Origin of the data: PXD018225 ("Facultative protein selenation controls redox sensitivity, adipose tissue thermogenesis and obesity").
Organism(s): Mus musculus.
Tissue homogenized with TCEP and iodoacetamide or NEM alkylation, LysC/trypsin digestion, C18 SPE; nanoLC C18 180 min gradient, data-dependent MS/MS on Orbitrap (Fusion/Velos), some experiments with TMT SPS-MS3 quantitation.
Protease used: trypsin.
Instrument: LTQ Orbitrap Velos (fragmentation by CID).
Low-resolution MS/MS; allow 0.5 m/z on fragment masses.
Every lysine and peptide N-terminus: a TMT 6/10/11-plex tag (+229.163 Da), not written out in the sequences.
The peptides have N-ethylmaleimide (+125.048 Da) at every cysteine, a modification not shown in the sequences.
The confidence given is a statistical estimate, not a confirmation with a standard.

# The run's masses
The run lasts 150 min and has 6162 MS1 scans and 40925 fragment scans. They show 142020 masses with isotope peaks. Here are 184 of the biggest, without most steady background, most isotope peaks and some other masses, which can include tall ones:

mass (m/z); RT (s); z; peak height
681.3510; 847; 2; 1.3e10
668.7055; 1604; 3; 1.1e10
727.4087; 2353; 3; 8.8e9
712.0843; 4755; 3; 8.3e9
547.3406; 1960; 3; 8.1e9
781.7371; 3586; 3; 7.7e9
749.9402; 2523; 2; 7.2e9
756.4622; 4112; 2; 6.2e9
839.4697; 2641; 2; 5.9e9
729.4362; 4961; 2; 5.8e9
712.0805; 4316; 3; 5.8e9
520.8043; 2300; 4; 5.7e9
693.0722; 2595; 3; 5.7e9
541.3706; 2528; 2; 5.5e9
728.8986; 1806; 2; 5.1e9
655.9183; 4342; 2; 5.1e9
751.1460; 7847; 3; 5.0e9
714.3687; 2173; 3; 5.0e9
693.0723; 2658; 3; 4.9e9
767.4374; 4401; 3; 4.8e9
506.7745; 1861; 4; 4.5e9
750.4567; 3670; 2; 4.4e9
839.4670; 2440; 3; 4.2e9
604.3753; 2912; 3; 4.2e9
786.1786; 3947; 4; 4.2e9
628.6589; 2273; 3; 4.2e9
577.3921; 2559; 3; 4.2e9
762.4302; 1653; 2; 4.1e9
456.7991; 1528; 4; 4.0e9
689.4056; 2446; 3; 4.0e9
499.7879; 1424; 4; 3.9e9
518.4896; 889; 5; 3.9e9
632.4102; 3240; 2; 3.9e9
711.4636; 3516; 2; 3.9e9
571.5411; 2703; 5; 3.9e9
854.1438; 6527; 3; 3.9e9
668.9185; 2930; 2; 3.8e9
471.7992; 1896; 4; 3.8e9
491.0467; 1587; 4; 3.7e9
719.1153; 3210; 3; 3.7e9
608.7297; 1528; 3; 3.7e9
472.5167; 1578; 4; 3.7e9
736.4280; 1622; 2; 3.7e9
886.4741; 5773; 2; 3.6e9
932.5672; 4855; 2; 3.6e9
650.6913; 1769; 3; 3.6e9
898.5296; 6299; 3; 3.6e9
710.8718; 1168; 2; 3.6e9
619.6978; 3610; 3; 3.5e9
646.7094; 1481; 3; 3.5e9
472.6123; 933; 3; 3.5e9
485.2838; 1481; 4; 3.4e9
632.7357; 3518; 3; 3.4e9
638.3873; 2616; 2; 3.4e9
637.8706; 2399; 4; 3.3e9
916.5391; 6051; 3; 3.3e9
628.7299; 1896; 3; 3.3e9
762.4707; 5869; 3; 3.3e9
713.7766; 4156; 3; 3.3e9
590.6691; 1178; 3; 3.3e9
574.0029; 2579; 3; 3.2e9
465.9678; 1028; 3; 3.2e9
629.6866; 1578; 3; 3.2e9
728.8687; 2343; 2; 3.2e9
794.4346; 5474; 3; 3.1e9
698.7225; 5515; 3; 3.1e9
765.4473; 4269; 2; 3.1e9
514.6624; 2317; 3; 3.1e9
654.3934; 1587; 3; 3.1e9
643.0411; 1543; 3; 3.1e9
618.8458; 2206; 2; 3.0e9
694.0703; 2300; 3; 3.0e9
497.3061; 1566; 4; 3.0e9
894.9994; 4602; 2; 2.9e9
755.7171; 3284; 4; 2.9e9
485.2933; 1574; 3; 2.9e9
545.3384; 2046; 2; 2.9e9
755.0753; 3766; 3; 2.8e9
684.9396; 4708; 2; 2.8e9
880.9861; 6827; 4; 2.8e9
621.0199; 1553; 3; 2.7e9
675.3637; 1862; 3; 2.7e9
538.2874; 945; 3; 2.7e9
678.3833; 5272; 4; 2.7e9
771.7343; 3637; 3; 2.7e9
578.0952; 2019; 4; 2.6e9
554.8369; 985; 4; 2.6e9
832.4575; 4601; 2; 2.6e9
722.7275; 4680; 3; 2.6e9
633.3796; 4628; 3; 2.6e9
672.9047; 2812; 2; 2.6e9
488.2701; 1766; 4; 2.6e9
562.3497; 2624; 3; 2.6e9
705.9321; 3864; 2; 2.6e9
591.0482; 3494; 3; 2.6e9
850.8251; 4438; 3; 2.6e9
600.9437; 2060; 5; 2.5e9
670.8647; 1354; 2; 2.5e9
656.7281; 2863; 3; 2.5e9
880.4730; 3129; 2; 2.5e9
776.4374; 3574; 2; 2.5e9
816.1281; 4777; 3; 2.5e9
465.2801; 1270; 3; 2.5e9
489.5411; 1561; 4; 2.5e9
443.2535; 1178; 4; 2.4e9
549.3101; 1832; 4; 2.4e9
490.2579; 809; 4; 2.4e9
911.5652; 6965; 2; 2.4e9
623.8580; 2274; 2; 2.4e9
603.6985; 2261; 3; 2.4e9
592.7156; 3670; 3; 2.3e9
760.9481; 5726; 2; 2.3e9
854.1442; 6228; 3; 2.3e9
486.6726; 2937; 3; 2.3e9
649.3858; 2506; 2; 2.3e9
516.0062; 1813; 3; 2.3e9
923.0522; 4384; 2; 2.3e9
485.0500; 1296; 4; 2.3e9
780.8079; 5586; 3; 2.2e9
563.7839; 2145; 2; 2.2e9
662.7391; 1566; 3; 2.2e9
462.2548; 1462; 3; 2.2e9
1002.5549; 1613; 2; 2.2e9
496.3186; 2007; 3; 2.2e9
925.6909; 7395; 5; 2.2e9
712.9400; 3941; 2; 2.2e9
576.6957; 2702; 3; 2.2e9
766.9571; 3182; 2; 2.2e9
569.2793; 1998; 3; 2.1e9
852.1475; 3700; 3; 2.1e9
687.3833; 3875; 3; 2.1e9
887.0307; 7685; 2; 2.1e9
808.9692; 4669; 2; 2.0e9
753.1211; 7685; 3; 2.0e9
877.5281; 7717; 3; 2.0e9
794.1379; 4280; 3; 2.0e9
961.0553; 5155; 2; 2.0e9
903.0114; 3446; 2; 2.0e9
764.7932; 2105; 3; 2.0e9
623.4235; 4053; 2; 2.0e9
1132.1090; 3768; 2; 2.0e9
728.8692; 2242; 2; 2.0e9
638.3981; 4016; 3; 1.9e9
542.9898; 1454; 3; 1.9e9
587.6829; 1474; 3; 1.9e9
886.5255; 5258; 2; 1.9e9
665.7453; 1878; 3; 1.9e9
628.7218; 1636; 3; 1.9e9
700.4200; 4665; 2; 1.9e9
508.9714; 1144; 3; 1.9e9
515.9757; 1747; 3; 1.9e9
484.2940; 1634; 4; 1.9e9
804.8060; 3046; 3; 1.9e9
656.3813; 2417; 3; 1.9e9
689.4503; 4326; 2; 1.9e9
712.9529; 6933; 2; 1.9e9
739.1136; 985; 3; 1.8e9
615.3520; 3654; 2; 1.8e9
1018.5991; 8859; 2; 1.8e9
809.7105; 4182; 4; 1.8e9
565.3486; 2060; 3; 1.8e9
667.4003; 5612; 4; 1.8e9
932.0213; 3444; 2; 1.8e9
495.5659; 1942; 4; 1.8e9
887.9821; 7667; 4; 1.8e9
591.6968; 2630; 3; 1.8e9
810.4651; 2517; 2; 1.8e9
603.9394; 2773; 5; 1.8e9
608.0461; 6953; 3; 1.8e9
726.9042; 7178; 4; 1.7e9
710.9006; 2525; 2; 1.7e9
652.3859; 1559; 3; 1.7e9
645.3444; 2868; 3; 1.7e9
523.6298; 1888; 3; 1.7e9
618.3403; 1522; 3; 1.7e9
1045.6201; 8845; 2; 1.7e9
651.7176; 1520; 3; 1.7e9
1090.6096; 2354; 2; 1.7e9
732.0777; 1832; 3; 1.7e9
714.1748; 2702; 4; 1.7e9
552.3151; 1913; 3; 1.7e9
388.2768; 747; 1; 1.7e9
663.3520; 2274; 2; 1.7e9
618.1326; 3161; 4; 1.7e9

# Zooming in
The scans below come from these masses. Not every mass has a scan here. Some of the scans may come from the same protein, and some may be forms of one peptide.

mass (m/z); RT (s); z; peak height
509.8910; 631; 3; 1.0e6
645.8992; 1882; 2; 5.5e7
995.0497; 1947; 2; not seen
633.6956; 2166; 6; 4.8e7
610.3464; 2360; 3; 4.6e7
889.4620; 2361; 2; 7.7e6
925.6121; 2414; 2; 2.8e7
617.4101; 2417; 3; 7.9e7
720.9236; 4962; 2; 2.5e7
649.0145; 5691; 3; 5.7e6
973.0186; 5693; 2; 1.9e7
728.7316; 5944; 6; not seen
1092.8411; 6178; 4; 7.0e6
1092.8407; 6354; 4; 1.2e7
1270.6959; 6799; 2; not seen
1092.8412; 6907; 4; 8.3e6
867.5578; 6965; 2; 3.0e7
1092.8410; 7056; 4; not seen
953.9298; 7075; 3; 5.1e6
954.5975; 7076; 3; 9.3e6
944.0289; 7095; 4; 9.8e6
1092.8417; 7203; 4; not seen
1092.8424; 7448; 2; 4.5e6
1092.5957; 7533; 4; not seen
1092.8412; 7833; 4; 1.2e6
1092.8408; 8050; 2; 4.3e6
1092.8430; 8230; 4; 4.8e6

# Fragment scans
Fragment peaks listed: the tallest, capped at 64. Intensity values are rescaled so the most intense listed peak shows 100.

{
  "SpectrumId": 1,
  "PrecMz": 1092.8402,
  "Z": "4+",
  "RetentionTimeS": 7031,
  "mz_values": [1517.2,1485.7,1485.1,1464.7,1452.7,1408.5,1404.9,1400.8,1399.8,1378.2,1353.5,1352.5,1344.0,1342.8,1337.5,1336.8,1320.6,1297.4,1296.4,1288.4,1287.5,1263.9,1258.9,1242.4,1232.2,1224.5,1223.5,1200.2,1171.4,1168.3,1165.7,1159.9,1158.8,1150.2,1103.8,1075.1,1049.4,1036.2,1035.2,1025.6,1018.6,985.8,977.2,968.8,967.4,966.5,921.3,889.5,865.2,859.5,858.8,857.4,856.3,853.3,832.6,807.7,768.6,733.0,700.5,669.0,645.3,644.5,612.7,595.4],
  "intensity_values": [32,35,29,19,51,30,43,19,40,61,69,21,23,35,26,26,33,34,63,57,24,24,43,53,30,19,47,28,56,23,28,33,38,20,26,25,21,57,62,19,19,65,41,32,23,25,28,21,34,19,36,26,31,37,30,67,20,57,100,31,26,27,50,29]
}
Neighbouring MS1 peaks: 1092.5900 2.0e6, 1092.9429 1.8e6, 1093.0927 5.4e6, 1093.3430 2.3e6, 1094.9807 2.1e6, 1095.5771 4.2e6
Proposed peptides: {"LHDEEIQELQAQ(deam)IQEQHVQIDVDVSKPDLTAALR": "uncertain", "LHDEEIQELQAQIQ(deam)EQHVQIDVDVSKPDLTAALR": "outside chance", "LHDEEIQELQAQIQEQ(deam)HVQIDVDVSKPDLTAALR": "outside chance", "LHDEEIQ(deam)ELQAQIQEQHVQIDVDVSKPDLTAALR": "outside chance"}
Localization is not certain.
Protein: Vimentin (Vim, P20152), if the peptide is right
Fragment ions under the best match:
- 700.5: y11++
- 1296.4: y21++
- 1035.2: y17++
- 1378.2: b21++
- 733.0: b10++
- 1242.4: b28+++
- 1452.7: y24++
- 1223.5: b8
- 1258.9: y31+++
- 1399.8: y11
- 853.3: b5
- 1342.8: y33+++
- 1320.6: b20++
- 1517.2: y25++
- 669.0: b9++
- 856.3: y8
- 1232.2: y20++
- 1485.1: b23++
- 595.4: b3
- 1200.2: b18++
- 644.5: y6
- 1337.5: b31+++
- 1103.8: y18++
- 1336.8: b9 or y33-H2O+++
- 966.5: b6
- 1263.9: b19++
- 889.5: b13++
- 1049.4: y26+++
- 1352.5: y22++
- 768.6: b11++
- 1224.5: b8 13C
- 1464.7: b10
- 1400.8: y11 13C

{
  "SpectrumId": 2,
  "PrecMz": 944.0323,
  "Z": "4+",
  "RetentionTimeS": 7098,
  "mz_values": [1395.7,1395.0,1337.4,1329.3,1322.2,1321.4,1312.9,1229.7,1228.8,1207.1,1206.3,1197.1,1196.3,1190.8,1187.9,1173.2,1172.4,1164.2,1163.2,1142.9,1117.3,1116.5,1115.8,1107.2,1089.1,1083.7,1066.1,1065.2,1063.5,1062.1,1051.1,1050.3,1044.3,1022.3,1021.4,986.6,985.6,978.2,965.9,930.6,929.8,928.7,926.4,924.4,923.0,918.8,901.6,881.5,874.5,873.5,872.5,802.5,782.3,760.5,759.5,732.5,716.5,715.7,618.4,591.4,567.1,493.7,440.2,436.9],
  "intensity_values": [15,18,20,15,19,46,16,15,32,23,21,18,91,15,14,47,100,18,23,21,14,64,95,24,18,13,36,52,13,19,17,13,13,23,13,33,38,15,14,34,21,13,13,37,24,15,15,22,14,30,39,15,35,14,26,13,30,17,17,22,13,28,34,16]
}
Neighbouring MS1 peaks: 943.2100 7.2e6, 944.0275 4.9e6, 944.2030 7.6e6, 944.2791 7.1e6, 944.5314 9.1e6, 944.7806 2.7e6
Proposed peptides: {"VYVPALIFGQLLTSSNYDDDEKKVTGGR": "probable"}
Protein: DNA topoisomerase 2-beta (Top2b, Q64511)
Fragment ions:
- 1172.4: y17++
- 1115.8: y16++
- 1065.2: y15++
- 1321.4: y20++
- 872.5: b6
- 985.6: b7
- 930.6: y21+++
- 1228.8: y18++
- 759.5: b5
- 881.5: y20+++
- 591.4: b3
- 1395.0: y21++
- 978.2: y13++
- 760.5: b5 13C
- 1021.4: y14++

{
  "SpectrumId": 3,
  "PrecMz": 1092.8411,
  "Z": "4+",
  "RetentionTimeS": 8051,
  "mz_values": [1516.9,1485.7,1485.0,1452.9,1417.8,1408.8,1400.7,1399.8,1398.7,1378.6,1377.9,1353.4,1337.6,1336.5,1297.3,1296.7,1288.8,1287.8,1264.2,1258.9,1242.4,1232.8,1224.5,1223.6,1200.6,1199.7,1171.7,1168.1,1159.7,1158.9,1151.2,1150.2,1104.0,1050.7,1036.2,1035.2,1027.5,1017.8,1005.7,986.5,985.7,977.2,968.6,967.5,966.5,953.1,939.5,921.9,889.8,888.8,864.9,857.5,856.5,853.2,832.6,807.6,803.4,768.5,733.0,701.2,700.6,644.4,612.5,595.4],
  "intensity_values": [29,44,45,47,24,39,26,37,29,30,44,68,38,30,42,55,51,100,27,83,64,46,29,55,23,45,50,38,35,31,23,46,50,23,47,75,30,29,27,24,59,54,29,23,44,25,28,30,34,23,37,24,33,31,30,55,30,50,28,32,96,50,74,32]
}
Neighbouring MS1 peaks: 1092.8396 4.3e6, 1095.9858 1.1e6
Proposed peptides: {"LHDEEIQELQAQIQEQHVQIDVDVSKPDLTAALR isolated at M+1": "uncertain", "LHDEEIQELQAQIQEQHVQ(deam)IDVDVSKPDLTAALR": "outside chance", "LHDEEIQELQAQIQEQ(deam)HVQIDVDVSKPDLTAALR": "outside chance"}
Protein: Vimentin (Vim, P20152)
Fragment ions under the best match:
- 1035.2: y17++
- 612.5: b8++
- 1296.7: y21++ or y32+++
- 1223.6: b8
- 1104.0: y18++
- 644.4: y6
- 768.5: b11++
- 1150.2: b17++
- 1199.7: b18++
- 1485.0: b23++
- 966.5: b6
- 1377.9: b21++
- 1168.1: y19++
- 1399.8: y11
- 856.5: y8
- 595.4: b3
- 832.6: b12++
- 921.9: y15++
- 1336.5: b9 or y33-H2O+++
- 1224.5: b8 13C
- 1017.8: b15++
- 968.6: y24+++
- 1398.7: b33+++
- 733.0: b10++
- 1400.7: y11 13C
- 953.1: b14++
- 967.5: b6 13C

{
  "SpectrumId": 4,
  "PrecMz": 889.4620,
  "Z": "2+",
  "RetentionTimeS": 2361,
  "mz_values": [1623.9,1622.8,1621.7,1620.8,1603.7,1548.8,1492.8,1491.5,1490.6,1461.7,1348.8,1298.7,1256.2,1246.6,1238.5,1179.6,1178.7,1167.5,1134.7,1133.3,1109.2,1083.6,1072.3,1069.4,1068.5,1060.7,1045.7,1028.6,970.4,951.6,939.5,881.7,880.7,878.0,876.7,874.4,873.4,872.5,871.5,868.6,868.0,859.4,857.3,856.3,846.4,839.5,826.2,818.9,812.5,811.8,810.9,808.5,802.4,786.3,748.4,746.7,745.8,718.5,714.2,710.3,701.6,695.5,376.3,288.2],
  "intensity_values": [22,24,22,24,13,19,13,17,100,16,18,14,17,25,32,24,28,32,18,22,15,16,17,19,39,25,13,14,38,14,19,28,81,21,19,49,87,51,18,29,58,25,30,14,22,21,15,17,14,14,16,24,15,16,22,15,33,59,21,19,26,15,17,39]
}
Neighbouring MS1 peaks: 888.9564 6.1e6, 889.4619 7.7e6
Proposed peptides: {"SSQYLMEVAHDLR": "secure"}
Protein: Leucine--tRNA ligase, cytoplasmic (Lars1, Q8BMJ2)
Fragment ions:
- 1490.6: b11
- 880.7: p-H2O++
- 288.2: y2
- 1068.5: b7
- 970.4: y8
- 745.8: b11++
- 1167.5: b8
- 1238.5: b9
- 1246.6: y10
- 808.5: b5
- 839.5: y7
- 710.3: y6
- 939.5: b6
- 1069.4: b7 13C
- 376.3: a2
- 1491.5: b11 13C
- 1461.7: y12
- 1083.6: y9
- 802.4: b12++
- 1603.7: b12

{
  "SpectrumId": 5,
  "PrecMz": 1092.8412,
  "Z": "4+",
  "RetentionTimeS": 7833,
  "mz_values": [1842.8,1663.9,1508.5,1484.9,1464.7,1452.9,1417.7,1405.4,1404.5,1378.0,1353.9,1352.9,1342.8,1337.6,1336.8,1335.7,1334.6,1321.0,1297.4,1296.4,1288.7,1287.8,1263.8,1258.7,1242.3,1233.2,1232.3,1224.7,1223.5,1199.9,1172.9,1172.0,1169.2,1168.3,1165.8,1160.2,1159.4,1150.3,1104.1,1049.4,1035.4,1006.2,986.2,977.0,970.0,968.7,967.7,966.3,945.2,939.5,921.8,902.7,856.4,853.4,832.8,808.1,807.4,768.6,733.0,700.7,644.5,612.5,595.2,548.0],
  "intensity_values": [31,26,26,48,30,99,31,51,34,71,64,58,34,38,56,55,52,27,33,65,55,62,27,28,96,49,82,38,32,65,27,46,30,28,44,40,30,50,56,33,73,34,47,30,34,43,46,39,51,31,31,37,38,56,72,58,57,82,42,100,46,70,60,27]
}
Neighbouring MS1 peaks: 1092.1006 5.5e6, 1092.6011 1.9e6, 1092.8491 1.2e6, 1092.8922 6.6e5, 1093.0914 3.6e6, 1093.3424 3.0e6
Proposed peptides: {"LHDEEIQELQAQIQEQHVQIDVDVSKPDLTAALR isolated at M+1": "favoured", "LHDEEIQELQAQIQEQHVQ(deam)IDVDVSKPDLTAALR": "outside chance"}
The extra dalton could be deamidation or an isotope peak.
Protein: Vimentin (Vim, P20152), if the peptide is right
Fragment ions under the best match:
- 1242.3: b28+++
- 1232.3: y20++
- 768.6: b11++
- 1035.4: y17++
- 1378.0: b21++
- 612.5: b8++
- 1296.4: y21++
- 1199.9: b18++
- 595.2: b3
- 1352.9: y22++
- 853.4: b5
- 1104.1: y18++
- 1336.8: b9
- 945.2: y23+++
- 1150.3: b17++
- 1484.9: b23++
- 644.5: y6
- 733.0: b10++
- 966.3: b6
- 856.4: y8
- 1337.6: b9 13C
- 1223.5: b8
- 1464.7: b10
- 1258.7: y31+++
- 548.0: b7++
- 1263.8: b19++
- 1663.9: b12

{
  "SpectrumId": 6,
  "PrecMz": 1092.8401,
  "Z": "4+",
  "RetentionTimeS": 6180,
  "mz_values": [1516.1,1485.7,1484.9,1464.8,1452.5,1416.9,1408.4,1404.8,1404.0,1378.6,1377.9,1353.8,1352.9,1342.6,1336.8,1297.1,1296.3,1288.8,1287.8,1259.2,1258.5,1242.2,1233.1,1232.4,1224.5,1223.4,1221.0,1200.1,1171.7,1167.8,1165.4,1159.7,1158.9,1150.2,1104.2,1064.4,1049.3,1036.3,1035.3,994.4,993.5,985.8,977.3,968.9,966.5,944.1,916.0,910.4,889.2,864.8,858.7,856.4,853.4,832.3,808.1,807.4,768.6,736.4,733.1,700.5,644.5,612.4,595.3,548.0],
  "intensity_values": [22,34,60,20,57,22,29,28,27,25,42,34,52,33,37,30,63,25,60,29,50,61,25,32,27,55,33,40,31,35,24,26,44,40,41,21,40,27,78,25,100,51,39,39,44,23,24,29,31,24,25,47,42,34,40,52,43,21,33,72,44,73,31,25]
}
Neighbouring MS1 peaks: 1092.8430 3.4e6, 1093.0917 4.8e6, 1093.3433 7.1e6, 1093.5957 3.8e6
Proposed peptides: {"LHDEEIQELQAQIQEQHVQIDVDVSKPDLTAALR isolated at M+1": "favoured"}
Protein: Vimentin (Vim, P20152), if the peptide is right
Fragment ions:
- 1035.3: y17++
- 612.4: b8++
- 700.5: y11++
- 1296.3: y21++
- 1242.2: b28+++
- 1484.9: b23++
- 1452.5: y24++
- 1352.9: y22++
- 1258.5: y31+++
- 856.4: y8
- 644.5: y6
- 966.5: b6
- 768.6: b11++
- 853.4: b5
- 1377.9: b21++
- 1150.2: b17++
- 1167.8: y19++
- 1342.6: y33+++
- 733.1: b10++
- 1232.4: y20++
- 595.3: b3
- 889.2: b13++
- 548.0: b7++
- 864.8: y21+++ or y14++
- 1416.9: y23++
- 736.4: y18+++
- 1464.8: b10

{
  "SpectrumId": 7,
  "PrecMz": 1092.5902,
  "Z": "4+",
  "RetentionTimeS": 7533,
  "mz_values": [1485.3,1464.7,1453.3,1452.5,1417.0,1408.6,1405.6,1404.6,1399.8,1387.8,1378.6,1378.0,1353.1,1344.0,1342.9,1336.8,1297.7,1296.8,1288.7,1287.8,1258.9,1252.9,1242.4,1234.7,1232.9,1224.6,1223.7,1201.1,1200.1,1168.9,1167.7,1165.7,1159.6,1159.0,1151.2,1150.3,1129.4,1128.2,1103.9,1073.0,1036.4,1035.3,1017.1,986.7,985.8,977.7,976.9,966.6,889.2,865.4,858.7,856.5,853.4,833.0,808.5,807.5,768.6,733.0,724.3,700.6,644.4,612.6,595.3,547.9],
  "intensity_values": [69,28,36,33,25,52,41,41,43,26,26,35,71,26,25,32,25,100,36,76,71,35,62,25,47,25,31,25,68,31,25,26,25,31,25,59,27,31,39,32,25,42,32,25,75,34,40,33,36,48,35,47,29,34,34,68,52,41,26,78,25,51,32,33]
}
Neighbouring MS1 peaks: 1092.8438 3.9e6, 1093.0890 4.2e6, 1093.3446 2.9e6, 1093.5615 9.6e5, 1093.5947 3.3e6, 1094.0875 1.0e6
Proposed peptides: {"LHDEEIQELQAQIQEQHVQIDVDVSKPDLTAALR": "secure"}
Protein: Vimentin (Vim, P20152)
Fragment ions:
- 1353.1: y22++
- 1150.3: b17++
- 768.6: b11++
- 612.6: b8++
- 856.5: y8
- 1399.8: y11
- 1035.3: y17++
- 733.0: b10++
- 1103.9: y18++
- 889.2: b13++
- 1378.0: b21++
- 966.6: b6
- 1452.5: y24++
- 547.9: b7++
- 1336.8: b9
- 595.3: b3
- 1223.7: b8
- 853.4: b5
- 1464.7: b10
- 1344.0: y22-H2O++
- 724.3: b4
- 1167.7: y19++
- 644.4: y6
- 1224.6: b8 13C
- 1417.0: y23++

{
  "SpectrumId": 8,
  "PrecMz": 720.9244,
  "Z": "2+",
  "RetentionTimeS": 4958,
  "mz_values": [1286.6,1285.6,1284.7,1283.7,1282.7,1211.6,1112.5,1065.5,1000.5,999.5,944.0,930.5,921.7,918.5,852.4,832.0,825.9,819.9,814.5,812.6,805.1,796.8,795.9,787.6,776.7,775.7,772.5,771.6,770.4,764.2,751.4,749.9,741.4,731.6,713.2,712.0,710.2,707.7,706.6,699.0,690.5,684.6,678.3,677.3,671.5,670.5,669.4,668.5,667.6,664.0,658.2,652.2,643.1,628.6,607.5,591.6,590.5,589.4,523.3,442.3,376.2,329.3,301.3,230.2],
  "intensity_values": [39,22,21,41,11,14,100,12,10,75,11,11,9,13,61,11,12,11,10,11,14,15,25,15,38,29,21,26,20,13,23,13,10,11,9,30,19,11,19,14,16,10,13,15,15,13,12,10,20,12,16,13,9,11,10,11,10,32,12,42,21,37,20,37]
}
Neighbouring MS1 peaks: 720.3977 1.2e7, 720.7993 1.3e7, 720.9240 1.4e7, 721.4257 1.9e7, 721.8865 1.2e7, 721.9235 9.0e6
Proposed peptides: {"VLFTCFK": "secure"}
Protein: DNA topoisomerase 2-beta (Top2b, Q64511) (or a close relative)
Fragment ions:
- 1112.5: y6
- 999.5: y5
- 852.4: y4
- 442.3: b2
- 329.3: b1
- 589.4: b3
- 712.0: p-H2O++
- 751.4: y3
- 376.2: y1
- 301.3: a1
- 690.5: b4
- 918.5: b5
- 523.3: y2
- 1065.5: b6
- 1000.5: y5 13C
- 590.5: b3 13C

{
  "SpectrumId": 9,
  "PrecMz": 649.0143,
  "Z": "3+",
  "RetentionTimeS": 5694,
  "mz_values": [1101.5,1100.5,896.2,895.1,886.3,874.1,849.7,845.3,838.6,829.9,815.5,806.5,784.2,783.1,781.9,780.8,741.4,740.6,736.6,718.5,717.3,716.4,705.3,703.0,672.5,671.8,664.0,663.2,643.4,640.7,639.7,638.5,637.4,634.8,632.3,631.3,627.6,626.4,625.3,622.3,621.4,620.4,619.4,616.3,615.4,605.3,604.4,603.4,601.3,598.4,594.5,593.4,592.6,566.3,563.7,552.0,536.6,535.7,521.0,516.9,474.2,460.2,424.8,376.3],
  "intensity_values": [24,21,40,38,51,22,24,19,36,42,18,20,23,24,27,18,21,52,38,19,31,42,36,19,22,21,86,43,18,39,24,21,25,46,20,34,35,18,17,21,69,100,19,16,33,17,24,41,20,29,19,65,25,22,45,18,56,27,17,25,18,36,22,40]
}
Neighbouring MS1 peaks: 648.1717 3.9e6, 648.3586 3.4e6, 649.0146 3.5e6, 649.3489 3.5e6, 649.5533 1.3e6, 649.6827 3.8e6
Proposed peptides: {"YVQPQGCVLEWIR": "secure"}
Protein: Putative phospholipase B-like 2 (Plbd2, Q3TCN2)
Fragment ions:
- 620.4: b3
- 886.3: b12++
- 716.4: y5
- 603.4: y4
- 736.6: b10++
- 671.8: b9++
- 1100.5: y8
- 845.3: b5
- 474.2: y3
- 815.5: y6

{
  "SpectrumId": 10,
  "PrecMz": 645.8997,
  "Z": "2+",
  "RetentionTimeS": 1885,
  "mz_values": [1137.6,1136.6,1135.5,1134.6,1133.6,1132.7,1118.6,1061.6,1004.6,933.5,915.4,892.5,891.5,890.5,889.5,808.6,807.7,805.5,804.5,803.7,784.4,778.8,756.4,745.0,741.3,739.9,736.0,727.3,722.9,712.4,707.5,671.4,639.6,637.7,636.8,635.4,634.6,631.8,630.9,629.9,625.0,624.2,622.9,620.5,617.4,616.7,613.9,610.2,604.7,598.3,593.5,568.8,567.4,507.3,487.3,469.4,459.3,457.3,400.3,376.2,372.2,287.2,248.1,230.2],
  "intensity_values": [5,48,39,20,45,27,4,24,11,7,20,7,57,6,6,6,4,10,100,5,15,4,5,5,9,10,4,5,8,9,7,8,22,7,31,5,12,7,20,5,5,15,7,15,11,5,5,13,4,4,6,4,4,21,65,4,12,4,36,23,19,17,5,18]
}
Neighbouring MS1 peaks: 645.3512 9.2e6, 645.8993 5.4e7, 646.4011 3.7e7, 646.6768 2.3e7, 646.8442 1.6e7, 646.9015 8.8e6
Proposed peptides: {"GLSPSLMK": "secure"}
Protein: Mitochondrial thiamine pyrophosphate carrier (Slc25a19, Q9DAM5)
Fragment ions:
- 804.5: y5
- 487.3: b3
- 891.5: y6
- 400.3: b2
- 636.8: p-H2O++
- 376.2: y1
- 507.3: y2
- 915.4: b7
- 372.2: a2
- 287.2: b1
- 784.4: b6
- 620.5: y3
- 459.3: a3
- 1004.6: y7
- 805.5: y5 13C
- 671.4: b5
- 707.5: y4
- 892.5: y6 13C
- 469.4: b3-H2O

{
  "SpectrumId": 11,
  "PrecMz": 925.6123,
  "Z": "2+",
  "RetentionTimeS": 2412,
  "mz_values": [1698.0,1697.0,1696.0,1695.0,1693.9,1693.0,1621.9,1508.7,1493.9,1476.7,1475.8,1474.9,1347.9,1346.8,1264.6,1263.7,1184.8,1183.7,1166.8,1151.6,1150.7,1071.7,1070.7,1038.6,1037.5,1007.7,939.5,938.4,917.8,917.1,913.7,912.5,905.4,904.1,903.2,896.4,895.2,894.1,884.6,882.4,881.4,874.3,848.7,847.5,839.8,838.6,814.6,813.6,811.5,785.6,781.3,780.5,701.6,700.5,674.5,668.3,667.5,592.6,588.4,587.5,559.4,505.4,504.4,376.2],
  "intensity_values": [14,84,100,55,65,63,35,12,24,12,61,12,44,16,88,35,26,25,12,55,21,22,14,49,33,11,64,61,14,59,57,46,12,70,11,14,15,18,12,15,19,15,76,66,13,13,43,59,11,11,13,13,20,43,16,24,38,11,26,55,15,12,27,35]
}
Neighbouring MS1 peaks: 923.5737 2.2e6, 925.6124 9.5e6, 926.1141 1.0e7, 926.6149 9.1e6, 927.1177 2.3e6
Proposed peptides: {"KLLVGTLYQK": "secure"}
Protein: Serum paraoxonase/arylesterase 2 (Pon2, Q62086)
Fragment ions:
- 938.4: y6
- 813.6: b3
- 587.5: b1
- 912.5: b4
- 700.5: b2
- 667.5: y3
- 1263.7: y9
- 376.2: y1
- 1037.5: y7
- 504.4: y2
- 588.4: b1 13C
- 1183.7: b7
- 1150.7: y8
- 701.6: b2 13C
- 881.4: y5
- 1346.8: b8
- 559.4: a1
- 1070.7: b6
- 780.5: y4
- 1474.9: b9
- 884.6: a4
- 1166.8: b7-NH3
- 785.6: a3
- 592.6: b7++

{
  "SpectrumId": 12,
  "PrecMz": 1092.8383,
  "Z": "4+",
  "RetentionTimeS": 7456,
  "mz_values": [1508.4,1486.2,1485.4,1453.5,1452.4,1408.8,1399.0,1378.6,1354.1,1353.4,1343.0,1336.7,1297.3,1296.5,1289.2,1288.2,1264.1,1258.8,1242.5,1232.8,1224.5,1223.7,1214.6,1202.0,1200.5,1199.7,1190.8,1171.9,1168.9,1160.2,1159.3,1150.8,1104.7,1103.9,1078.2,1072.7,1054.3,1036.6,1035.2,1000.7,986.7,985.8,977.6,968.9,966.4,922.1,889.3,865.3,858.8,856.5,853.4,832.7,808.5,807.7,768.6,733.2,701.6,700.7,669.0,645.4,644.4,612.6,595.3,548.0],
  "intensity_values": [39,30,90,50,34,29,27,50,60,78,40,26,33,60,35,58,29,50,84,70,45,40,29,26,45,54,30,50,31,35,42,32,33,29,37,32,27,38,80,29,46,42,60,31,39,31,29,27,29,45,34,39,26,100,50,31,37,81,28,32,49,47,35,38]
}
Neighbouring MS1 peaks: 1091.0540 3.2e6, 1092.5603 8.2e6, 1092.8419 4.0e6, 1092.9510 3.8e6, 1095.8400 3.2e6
Proposed peptides: {"LHDEEIQELQ(deam)AQIQEQHVQIDVDVSKPDLTAALR": "outside chance", "LHDEEIQELQAQIQEQ(deam)HVQIDVDVSKPDLTAALR": "outside chance", "LHDEEIQELQAQ(deam)IQEQHVQIDVDVSKPDLTAALR": "outside chance", "LHDEEIQELQAQIQEQHVQ(deam)IDVDVSKPDLTAALR": "outside chance"}
Localization is not certain.
Protein: Vimentin (Vim, P20152), if the peptide is right
Fragment ions under the best match:
- 1485.4: b23++
- 1242.5: b28+++
- 1035.2: y17++
- 1296.5: y21++
- 1171.9: b26+++
- 1378.6: b21++
- 644.4: y6
- 612.6: b8++
- 856.5: y8
- 1343.0: y33+++
- 1223.7: b8
- 966.4: b6
- 548.0: b7++
- 595.3: b3
- 853.4: b5
- 1452.4: y24++
- 1150.8: b17++
- 889.3: b13++
- 1264.1: b19++
- 1103.9: y18++
- 669.0: b9++
- 1399.0: b33+++
- 865.3: y14++
- 1336.7: b9

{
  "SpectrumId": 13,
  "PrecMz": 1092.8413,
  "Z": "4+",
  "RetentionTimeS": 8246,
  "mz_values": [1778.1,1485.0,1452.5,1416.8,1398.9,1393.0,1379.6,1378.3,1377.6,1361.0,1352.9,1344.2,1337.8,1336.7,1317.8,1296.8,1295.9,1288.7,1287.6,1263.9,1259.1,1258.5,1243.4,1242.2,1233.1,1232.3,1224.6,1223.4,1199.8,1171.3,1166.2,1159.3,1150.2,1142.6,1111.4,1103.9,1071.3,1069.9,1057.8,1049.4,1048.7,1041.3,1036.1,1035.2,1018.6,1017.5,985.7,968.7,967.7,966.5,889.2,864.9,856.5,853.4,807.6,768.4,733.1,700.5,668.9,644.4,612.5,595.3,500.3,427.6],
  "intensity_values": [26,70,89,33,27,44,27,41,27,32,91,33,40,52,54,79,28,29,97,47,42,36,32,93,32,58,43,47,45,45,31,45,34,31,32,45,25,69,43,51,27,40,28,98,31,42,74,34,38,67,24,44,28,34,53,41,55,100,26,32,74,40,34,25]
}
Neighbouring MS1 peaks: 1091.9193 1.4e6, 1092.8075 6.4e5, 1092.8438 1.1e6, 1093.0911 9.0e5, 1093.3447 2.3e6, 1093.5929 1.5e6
Proposed peptides: {"LHDEEIQELQAQIQEQHVQIDVDVSKPDLTAALR isolated at M+1": "probable"}
Protein: Vimentin (Vim, P20152)
Fragment ions:
- 1035.2: y17++
- 1242.2: b28+++
- 1352.9: y22++
- 1452.5: y24++
- 612.5: b8++
- 1485.0: b23++
- 966.5: b6
- 1232.3: y20++
- 733.1: b10++
- 1336.7: b9
- 1263.9: b19++
- 1223.4: b8 or y20-H2O++
- 1199.8: b18++
- 1103.9: y18++
- 864.9: y21+++ or y14++
- 768.4: b11++
- 1337.8: b9 13C
- 595.3: b3
- 967.7: b6 13C
- 1258.5: y31+++
- 1150.2: b17++
- 853.4: b5
- 1416.8: y23++
- 644.4: y6
- 1361.0: b32+++
- 856.5: y8
- 1295.9: y21++
- 1377.6: b21++
- 668.9: b9++
- 427.6: b5++
- 889.2: b13++

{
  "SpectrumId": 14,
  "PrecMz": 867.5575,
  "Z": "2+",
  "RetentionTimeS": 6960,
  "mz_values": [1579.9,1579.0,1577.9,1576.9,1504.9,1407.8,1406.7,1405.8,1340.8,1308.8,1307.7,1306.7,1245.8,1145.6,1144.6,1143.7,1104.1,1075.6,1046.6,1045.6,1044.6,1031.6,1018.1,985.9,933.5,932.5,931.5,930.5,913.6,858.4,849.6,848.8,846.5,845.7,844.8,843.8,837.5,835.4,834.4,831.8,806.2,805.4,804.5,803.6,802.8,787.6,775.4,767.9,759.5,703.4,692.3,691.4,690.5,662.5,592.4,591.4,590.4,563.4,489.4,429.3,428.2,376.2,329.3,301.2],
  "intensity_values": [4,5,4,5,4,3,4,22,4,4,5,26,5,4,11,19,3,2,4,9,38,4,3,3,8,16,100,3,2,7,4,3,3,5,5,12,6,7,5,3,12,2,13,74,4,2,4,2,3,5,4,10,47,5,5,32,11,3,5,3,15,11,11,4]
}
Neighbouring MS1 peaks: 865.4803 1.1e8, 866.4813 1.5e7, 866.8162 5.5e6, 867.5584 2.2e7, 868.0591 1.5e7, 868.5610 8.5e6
Proposed peptides: {"VVYVLPMLTIK": "secure"}
Protein: Leucine--tRNA ligase, cytoplasmic (Lars1, Q8BMJ2)
Fragment ions:
- 931.5: y6
- 803.6: b5
- 690.5: b4
- 1044.6: y7
- 591.4: b3
- 1306.7: y9
- 1405.8: y10
- 1143.7: y8
- 932.5: y6 13C
- 428.2: b2
- 804.5: b5 13C
- 590.4: y3
- 329.3: b1
- 376.2: y1
- 691.4: b4 13C
- 1045.6: y7 13C
- 1307.7: y9 13C
- 1245.8: b9
- 834.4: y5
- 592.4: b3 13C
- 662.5: a4
- 489.4: y2
- 703.4: y4
- 1031.6: b7
- 301.2: a1
- 775.4: a5
- 1406.7: y10 13C
- 1340.8: b10-H2O
- 429.3: b2 13C
- 913.6: y6-H2O

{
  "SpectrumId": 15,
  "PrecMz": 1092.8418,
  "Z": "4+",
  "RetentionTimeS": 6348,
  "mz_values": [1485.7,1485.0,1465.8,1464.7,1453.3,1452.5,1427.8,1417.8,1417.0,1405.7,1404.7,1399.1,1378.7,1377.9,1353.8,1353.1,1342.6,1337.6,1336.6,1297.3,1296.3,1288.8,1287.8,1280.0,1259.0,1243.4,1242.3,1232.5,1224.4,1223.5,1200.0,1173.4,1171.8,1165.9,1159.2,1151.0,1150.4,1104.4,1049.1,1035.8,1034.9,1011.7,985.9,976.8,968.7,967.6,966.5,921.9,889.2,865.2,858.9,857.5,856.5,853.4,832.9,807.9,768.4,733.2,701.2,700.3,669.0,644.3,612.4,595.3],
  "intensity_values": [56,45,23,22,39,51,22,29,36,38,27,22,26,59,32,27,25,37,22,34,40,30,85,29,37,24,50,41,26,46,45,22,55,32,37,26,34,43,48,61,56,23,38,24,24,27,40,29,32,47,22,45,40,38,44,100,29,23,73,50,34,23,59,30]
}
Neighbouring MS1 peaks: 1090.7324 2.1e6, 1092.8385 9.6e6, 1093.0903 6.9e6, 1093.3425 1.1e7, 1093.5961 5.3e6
Proposed peptides: {"LHDEEIQELQAQ(deam)IQEQHVQIDVDVSKPDLTAALR": "uncertain", "LHDEEIQELQ(deam)AQIQEQHVQIDVDVSKPDLTAALR": "outside chance", "LHDEEIQELQAQIQEQ(deam)HVQIDVDVSKPDLTAALR": "outside chance", "LHDEEIQELQAQIQ(deam)EQHVQIDVDVSKPDLTAALR": "outside chance"}
Localization is not certain.
Protein: Vimentin (Vim, P20152), if the peptide is right
Fragment ions under the best match:
- 612.4: b8++
- 1034.9: y17++
- 1485.7: b23++
- 1171.8: b26+++
- 1223.5: b8
- 1200.0: b18++
- 832.9: b12++
- 1232.5: y20++
- 856.5: y8
- 966.5: b6
- 1296.3: y21++
- 853.4: b5
- 1337.6: b31+++
- 1259.0: y31+++
- 1417.0: y23++
- 669.0: b9++
- 1150.4: b17++
- 595.3: b3
- 768.4: b11++
- 1280.0: b29+++
- 967.6: b6 13C
- 1353.1: y22++
- 1224.4: b8 13C
- 733.2: b10++
- 1011.7: y25+++
- 1465.8: b10 13C
- 644.3: y6
- 1336.6: b9
- 1427.8: b22++
- 1464.7: b10
- 1399.1: b33+++

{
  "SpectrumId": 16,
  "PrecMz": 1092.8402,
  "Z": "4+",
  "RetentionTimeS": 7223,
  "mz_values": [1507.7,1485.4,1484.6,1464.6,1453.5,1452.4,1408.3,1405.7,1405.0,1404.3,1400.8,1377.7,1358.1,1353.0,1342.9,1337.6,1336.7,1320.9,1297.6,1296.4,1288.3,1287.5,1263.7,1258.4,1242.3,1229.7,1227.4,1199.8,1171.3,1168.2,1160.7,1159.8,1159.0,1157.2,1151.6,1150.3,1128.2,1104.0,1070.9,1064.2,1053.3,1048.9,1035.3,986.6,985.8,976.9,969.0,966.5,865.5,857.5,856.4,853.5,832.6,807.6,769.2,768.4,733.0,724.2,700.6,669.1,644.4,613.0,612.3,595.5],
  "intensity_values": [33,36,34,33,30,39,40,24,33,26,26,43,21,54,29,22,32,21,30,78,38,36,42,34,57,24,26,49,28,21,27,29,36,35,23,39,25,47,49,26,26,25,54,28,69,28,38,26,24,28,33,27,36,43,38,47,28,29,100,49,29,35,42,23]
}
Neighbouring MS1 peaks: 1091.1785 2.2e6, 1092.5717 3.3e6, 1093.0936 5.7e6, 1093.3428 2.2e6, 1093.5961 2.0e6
Proposed peptides: {"LHDEEIQELQAQIQEQHVQIDVDVSKPDLTAALR isolated at M+1": "outside chance", "LHDEEIQELQAQIQEQHVQ(deam)IDVDVSKPDLTAALR": "outside chance", "LHDEEIQELQAQIQEQ(deam)HVQIDVDVSKPDLTAALR": "outside chance", "LHDEEIQELQAQIQ(deam)EQHVQIDVDVSKPDLTAALR": "outside chance"}
Protein: Vimentin (Vim, P20152), if the peptide is right
Fragment ions under the best match:
- 700.6: y11++
- 1296.4: y21++
- 985.8: y16++
- 1242.3: b28+++
- 1353.0: y22++
- 1035.3: y17++
- 1199.8: b18++
- 669.1: b9++
- 768.4: b11++
- 1104.0: y18++
- 1377.7: b21++
- 612.3: b8++
- 1263.7: b19++
- 1150.3: b17++
- 1452.4: y24++
- 832.6: b12++
- 1258.4: y31+++
- 1484.6: b23++
- 856.4: y8
- 1464.6: b10
- 1336.7: b9
- 644.4: y6
- 724.2: b4
- 733.0: b10++
- 853.5: b5
- 966.5: b6
- 1048.9: y26+++
- 595.5: b3
- 1337.6: b9 13C

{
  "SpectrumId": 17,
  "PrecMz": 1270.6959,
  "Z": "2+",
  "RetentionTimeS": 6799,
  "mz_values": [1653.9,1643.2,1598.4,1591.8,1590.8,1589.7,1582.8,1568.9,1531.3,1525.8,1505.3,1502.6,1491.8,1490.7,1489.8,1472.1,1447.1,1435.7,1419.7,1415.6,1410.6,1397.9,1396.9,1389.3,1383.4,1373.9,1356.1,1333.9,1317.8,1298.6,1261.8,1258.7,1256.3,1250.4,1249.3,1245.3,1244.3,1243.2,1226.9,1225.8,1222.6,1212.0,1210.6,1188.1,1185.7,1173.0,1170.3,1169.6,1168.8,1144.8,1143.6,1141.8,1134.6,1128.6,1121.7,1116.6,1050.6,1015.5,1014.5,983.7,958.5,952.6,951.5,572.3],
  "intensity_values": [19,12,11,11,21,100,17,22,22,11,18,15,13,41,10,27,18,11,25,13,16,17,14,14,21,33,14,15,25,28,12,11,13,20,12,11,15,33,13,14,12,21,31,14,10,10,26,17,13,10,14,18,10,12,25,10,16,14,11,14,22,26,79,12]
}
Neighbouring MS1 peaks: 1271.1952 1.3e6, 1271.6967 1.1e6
Proposed peptides: {"TQCSLAGQLYAVPLIQPDLR": "probable"}
Protein: WASH complex subunit 1 (Washc1, Q8VDD8)
Fragment ions:
- 1589.7: b12
- 951.5: y8
- 1490.7: b11
- 952.6: y8 13C
- 1121.7: y10
- 1419.7: b10
- 958.5: b6
- 1590.8: b12 13C
- 1653.9: y15
- 1397.9: y12
- 1582.8: y14
- 1050.6: y9
- 1015.5: b7
- 1143.6: b8
- 1491.8: b11 13C
- 1261.8: p-H2O++
- 1525.8: y13
- 1144.8: b8 13C

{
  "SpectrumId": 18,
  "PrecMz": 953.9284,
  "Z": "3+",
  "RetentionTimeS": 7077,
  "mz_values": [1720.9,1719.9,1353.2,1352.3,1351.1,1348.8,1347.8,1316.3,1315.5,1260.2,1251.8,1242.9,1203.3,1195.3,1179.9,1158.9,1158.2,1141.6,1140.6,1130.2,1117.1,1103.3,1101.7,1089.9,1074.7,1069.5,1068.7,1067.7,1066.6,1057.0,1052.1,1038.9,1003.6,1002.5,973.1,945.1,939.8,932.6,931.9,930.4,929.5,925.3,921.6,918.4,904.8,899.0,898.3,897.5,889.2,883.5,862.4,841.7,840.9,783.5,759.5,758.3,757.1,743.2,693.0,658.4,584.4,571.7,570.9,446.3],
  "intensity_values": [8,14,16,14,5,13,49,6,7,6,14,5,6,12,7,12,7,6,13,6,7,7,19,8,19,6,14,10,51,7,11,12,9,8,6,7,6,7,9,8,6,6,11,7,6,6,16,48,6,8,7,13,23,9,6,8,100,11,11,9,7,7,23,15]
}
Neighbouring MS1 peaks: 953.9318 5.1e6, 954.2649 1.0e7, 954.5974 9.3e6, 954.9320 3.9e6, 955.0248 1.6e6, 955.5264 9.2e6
Proposed peptides: {"QLLQAKPFQPALPLVVLVPSSR": "secure"}
Protein: Germinal-center associated nuclear protein (Mcm3ap, Q9WUU9)
Fragment ions:
- 757.1: b9++
- 1066.6: y10
- 1347.8: y13
- 897.5: b12++
- 840.9: b11++
- 570.9: b6++
- 1101.7: b16++
- 1074.7: y18++
- 446.3: y4
- 1719.9: y16
- 1251.8: y21++
- 1348.8: y13 13C
- 1140.6: b6
- 1195.3: y20++
- 1038.9: y17++
- 1052.1: b15++
- 693.0: b8++ or y17+++
- 1067.7: y10 13C
- 783.5: b5
- 658.4: y6
- 1720.9: y16 13C
- 1002.5: b14++
- 1158.2: b17++
- 584.4: b3
- 1141.6: b6 13C

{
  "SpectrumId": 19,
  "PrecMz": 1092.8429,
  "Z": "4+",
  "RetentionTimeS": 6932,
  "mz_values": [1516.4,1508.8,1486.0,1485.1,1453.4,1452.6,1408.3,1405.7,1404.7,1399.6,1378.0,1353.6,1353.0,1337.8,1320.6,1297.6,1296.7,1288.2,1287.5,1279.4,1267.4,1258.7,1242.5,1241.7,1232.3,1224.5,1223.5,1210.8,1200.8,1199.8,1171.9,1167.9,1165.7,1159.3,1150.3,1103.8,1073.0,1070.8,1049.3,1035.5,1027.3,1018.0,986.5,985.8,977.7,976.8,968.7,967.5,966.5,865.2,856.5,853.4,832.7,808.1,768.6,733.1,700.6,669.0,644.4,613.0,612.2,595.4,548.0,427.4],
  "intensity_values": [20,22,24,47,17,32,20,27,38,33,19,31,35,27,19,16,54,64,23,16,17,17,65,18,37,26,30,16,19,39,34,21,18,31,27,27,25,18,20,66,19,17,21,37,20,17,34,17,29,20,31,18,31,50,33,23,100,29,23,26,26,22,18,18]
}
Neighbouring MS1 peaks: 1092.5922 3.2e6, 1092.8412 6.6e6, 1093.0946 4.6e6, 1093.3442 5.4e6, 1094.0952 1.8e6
Proposed peptides: {"LHDEEIQELQAQIQEQHVQIDVDVSKPDLTAALR isolated at M+1": "favoured", "LHDEEIQELQAQIQ(deam)EQHVQIDVDVSKPDLTAALR": "outside chance"}
The extra dalton could be deamidation or an isotope peak.
Protein: Vimentin (Vim, P20152), if the peptide is right
Fragment ions under the best match:
- 700.6: y11++
- 1035.5: y17++
- 1485.1: b23++
- 1199.8: b18++
- 985.8: y16++
- 1232.3: y20++
- 1353.0: y22++
- 968.7: y24+++
- 1399.6: y11
- 768.6: b11++
- 1452.6: y24++
- 832.7: b12++
- 856.5: y8
- 1223.5: b8
- 669.0: b9++
- 966.5: b6
- 1103.8: y18++
- 1150.3: b17++
- 1224.5: b8 13C
- 612.2: b8++
- 733.1: b10++
- 644.4: y6
- 595.4: b3
- 1167.9: y19++
- 1516.4: y25++
- 865.2: y14++
- 1320.6: b20++
- 1378.0: b21++
- 548.0: b7++
- 427.4: b5++
- 853.4: b5
- 967.5: b6 13C
- 1258.7: y31+++

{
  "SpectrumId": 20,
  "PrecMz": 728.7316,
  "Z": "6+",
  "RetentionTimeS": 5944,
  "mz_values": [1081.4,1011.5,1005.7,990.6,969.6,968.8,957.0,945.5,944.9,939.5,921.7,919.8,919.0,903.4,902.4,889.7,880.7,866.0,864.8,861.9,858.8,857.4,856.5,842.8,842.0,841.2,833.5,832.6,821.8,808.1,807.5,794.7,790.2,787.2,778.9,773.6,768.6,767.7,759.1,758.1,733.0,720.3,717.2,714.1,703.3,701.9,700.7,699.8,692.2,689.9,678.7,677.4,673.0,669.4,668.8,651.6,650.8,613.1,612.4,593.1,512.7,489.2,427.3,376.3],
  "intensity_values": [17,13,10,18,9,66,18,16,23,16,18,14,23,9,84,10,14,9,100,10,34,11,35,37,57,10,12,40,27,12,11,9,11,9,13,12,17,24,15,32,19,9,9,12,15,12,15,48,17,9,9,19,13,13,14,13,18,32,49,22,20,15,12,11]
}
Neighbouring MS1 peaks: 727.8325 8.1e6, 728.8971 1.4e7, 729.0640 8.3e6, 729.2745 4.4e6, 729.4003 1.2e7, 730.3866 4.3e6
The same neutral mass as scan 7, in a different charge state, but 26 min earlier. The peaks in common include that scan's b8++, b10++ and y8.
Proposed peptides: {"LHDEEIQELQAQIQEQHVQIDVDVSKPDLTAALR": "secure"}
Protein: Vimentin (Vim, P20152)
Fragment ions:
- 864.8: y21+++ or y14++
- 902.4: y22+++
- 968.8: y24+++
- 612.4: b8++
- 832.6: b12++
- 856.5: y8
- 758.1: y12++
- 733.0: b10++
- 427.3: b5++
- 857.4: y8 13C

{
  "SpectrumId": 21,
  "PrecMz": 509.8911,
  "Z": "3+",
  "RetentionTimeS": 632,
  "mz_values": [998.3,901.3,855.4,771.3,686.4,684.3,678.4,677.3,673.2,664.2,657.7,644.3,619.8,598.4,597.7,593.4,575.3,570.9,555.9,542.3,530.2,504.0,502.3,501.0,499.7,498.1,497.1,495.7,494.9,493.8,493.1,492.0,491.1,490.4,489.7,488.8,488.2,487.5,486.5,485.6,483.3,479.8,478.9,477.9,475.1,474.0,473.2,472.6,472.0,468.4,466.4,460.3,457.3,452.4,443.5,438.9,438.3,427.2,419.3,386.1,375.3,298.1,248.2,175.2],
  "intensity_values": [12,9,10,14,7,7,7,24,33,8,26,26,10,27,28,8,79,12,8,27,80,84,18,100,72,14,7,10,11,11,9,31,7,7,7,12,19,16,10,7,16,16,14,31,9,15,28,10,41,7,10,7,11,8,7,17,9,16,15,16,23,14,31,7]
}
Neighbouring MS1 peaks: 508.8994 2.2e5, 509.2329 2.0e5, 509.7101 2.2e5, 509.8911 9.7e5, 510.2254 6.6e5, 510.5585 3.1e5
Proposed peptides: {"DGQPCMDHDR": "secure"}
Protein: Leucine--tRNA ligase, cytoplasmic (Lars1, Q8BMJ2)
Fragment ions:
- 504.0: p-H2O+++
- 530.2: b3
- 499.7: y7++
- 673.2: y5
- 542.3: y4
- 677.3: b9++
- 427.2: y3
- 419.3: b5-H2O++
- 998.3: y7
- 493.8: b6++
- 619.8: b8++
- 855.4: b5
- 901.3: y6
- 175.2: y1

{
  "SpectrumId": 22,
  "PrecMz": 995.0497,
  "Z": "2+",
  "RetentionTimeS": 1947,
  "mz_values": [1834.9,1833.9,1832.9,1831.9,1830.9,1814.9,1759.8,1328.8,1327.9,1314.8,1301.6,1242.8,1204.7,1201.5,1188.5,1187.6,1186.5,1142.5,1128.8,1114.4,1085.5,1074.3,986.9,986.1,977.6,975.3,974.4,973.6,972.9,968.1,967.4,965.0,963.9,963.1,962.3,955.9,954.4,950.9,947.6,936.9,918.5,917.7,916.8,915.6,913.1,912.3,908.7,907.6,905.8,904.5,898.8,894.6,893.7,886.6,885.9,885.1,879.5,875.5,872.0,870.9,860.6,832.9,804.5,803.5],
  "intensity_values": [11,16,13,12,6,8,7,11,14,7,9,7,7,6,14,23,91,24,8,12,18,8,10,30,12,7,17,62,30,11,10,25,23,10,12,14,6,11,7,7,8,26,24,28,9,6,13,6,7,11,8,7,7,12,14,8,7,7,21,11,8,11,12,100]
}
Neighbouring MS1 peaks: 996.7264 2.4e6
Proposed peptides: {"TKDTPLSLACSGGR": "secure"}
Protein: Ankyrin repeat domain-containing protein 17 (Ankrd17, Q99NH0)
Fragment ions:
- 803.5: b3
- 1186.5: y11
- 973.6: a5
- 986.1: p-H2O++
- 1187.6: y11 13C
- 1085.5: y10
- 804.5: b3 13C
- 1114.4: b6
- 904.5: b4
- 1301.6: y12
- 1814.9: b13
- 875.5: y8
- 1314.8: b8
- 879.5: b12++
- 1201.5: b7

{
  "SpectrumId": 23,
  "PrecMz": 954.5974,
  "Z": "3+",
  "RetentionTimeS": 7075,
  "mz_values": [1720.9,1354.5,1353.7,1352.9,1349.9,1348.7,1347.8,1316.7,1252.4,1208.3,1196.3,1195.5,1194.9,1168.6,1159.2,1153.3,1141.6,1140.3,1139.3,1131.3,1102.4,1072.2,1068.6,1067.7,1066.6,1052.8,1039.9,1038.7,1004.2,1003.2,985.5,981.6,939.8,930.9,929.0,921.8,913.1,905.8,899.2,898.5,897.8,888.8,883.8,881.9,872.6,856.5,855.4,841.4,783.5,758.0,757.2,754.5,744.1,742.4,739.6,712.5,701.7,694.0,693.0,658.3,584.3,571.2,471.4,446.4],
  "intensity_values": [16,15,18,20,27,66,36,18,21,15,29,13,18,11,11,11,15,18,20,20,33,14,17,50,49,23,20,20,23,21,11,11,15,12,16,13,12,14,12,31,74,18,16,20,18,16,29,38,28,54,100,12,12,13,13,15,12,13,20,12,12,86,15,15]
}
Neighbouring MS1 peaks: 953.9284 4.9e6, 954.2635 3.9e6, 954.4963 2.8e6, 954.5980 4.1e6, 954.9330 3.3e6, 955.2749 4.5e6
Proposed peptides: {"QLLQAKPFQ(deam)PALPLVVLVPSSR isolated at M+1": "probable"}
Protein: Germinal-center associated nuclear protein (Mcm3ap, Q9WUU9)
Fragment ions:
- 757.2: y7
- 571.2: b6++
- 897.8: b12++
- 758.0: y7 13C
- 1066.6: y10
- 841.4: b11++
- 1347.8: y13
- 1102.4: b16++
- 783.5: b5
- 1052.8: b15++
- 1003.2: b14++
- 1252.4: y21++
- 693.0: b8++
- 1139.3: y19++
- 1039.9: y17++
- 1720.9: y16
- 712.5: b4
- 1208.3: b18++
- 446.4: y4
- 471.4: b2
- 1195.5: y20++
- 584.3: b3
- 658.3: y6

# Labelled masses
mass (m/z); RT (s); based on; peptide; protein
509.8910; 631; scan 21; DGQPCMDHDR; Lars1
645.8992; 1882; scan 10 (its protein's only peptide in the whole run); GLSPSLMK; Slc25a19 (rests on one peptide)
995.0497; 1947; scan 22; TKDTPLSLACSGGR; Ankrd17
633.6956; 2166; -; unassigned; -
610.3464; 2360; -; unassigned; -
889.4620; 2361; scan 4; SSQYLMEVAHDLR; Lars1
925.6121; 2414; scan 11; KLLVGTLYQK; Pon2
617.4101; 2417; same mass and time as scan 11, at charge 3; KLLVGTLYQK; Pon2
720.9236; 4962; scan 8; VLFTCFK; Top2b (or a close relative)
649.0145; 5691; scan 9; YVQPQGCVLEWIR; Plbd2
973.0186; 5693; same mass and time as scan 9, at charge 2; YVQPQGCVLEWIR; Plbd2
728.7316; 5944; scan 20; LHDEEIQELQAQIQEQHVQIDVDVSKPDLTAALR; Vim
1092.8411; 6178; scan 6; LHDEEIQELQAQIQEQHVQIDVDVSKPDLTAALR isolated at M+1 (uncertain); Vim, if the peptide is right
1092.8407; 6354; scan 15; LHDEEIQELQAQ(deam)IQEQHVQIDVDVSKPDLTAALR (only a guess); Vim, if the peptide is right
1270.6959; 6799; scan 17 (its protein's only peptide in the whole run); TQCSLAGQLYAVPLIQPDLR; Washc1 (rests on one peptide)
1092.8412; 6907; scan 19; LHDEEIQELQAQIQEQHVQIDVDVSKPDLTAALR isolated at M+1 (uncertain); Vim, if the peptide is right
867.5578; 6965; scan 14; VVYVLPMLTIK; Lars1
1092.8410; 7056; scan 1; LHDEEIQELQAQ(deam)IQEQHVQIDVDVSKPDLTAALR (only a guess); Vim, if the peptide is right
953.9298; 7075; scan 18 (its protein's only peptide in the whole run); QLLQAKPFQPALPLVVLVPSSR; Mcm3ap (rests on one peptide)
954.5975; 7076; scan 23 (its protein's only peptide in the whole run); QLLQAKPFQ(deam)PALPLVVLVPSSR isolated at M+1; Mcm3ap (rests on one peptide)
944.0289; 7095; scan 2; VYVPALIFGQLLTSSNYDDDEKKVTGGR; Top2b
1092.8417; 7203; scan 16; LHDEEIQELQAQIQEQHVQIDVDVSKPDLTAALR isolated at M+1 (only a guess); Vim, if the peptide is right
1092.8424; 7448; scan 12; LHDEEIQELQ(deam)AQIQEQHVQIDVDVSKPDLTAALR (only a guess); Vim, if the peptide is right
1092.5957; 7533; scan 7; LHDEEIQELQAQIQEQHVQIDVDVSKPDLTAALR; Vim
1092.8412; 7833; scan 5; LHDEEIQELQAQIQEQHVQIDVDVSKPDLTAALR isolated at M+1 (uncertain); Vim, if the peptide is right
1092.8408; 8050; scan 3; LHDEEIQELQAQIQEQHVQIDVDVSKPDLTAALR isolated at M+1 (modification uncertain); Vim
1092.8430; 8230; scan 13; LHDEEIQELQAQIQEQHVQIDVDVSKPDLTAALR isolated at M+1; Vim

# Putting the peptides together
- Scans 2 and 8: 2 peptides of DNA topoisomerase 2-beta (Top2b, Q64511). These scans cover residues 144-171 and 738-744 of its 1612 residues. 1 of the peptides could also come from a close relative.
- Scans 4, 14 and 21: 3 peptides of Leucine--tRNA ligase, cytoplasmic (Lars1, Q8BMJ2). These scans cover residues 246-255, 373-383 and 900-912 of its 1178 residues.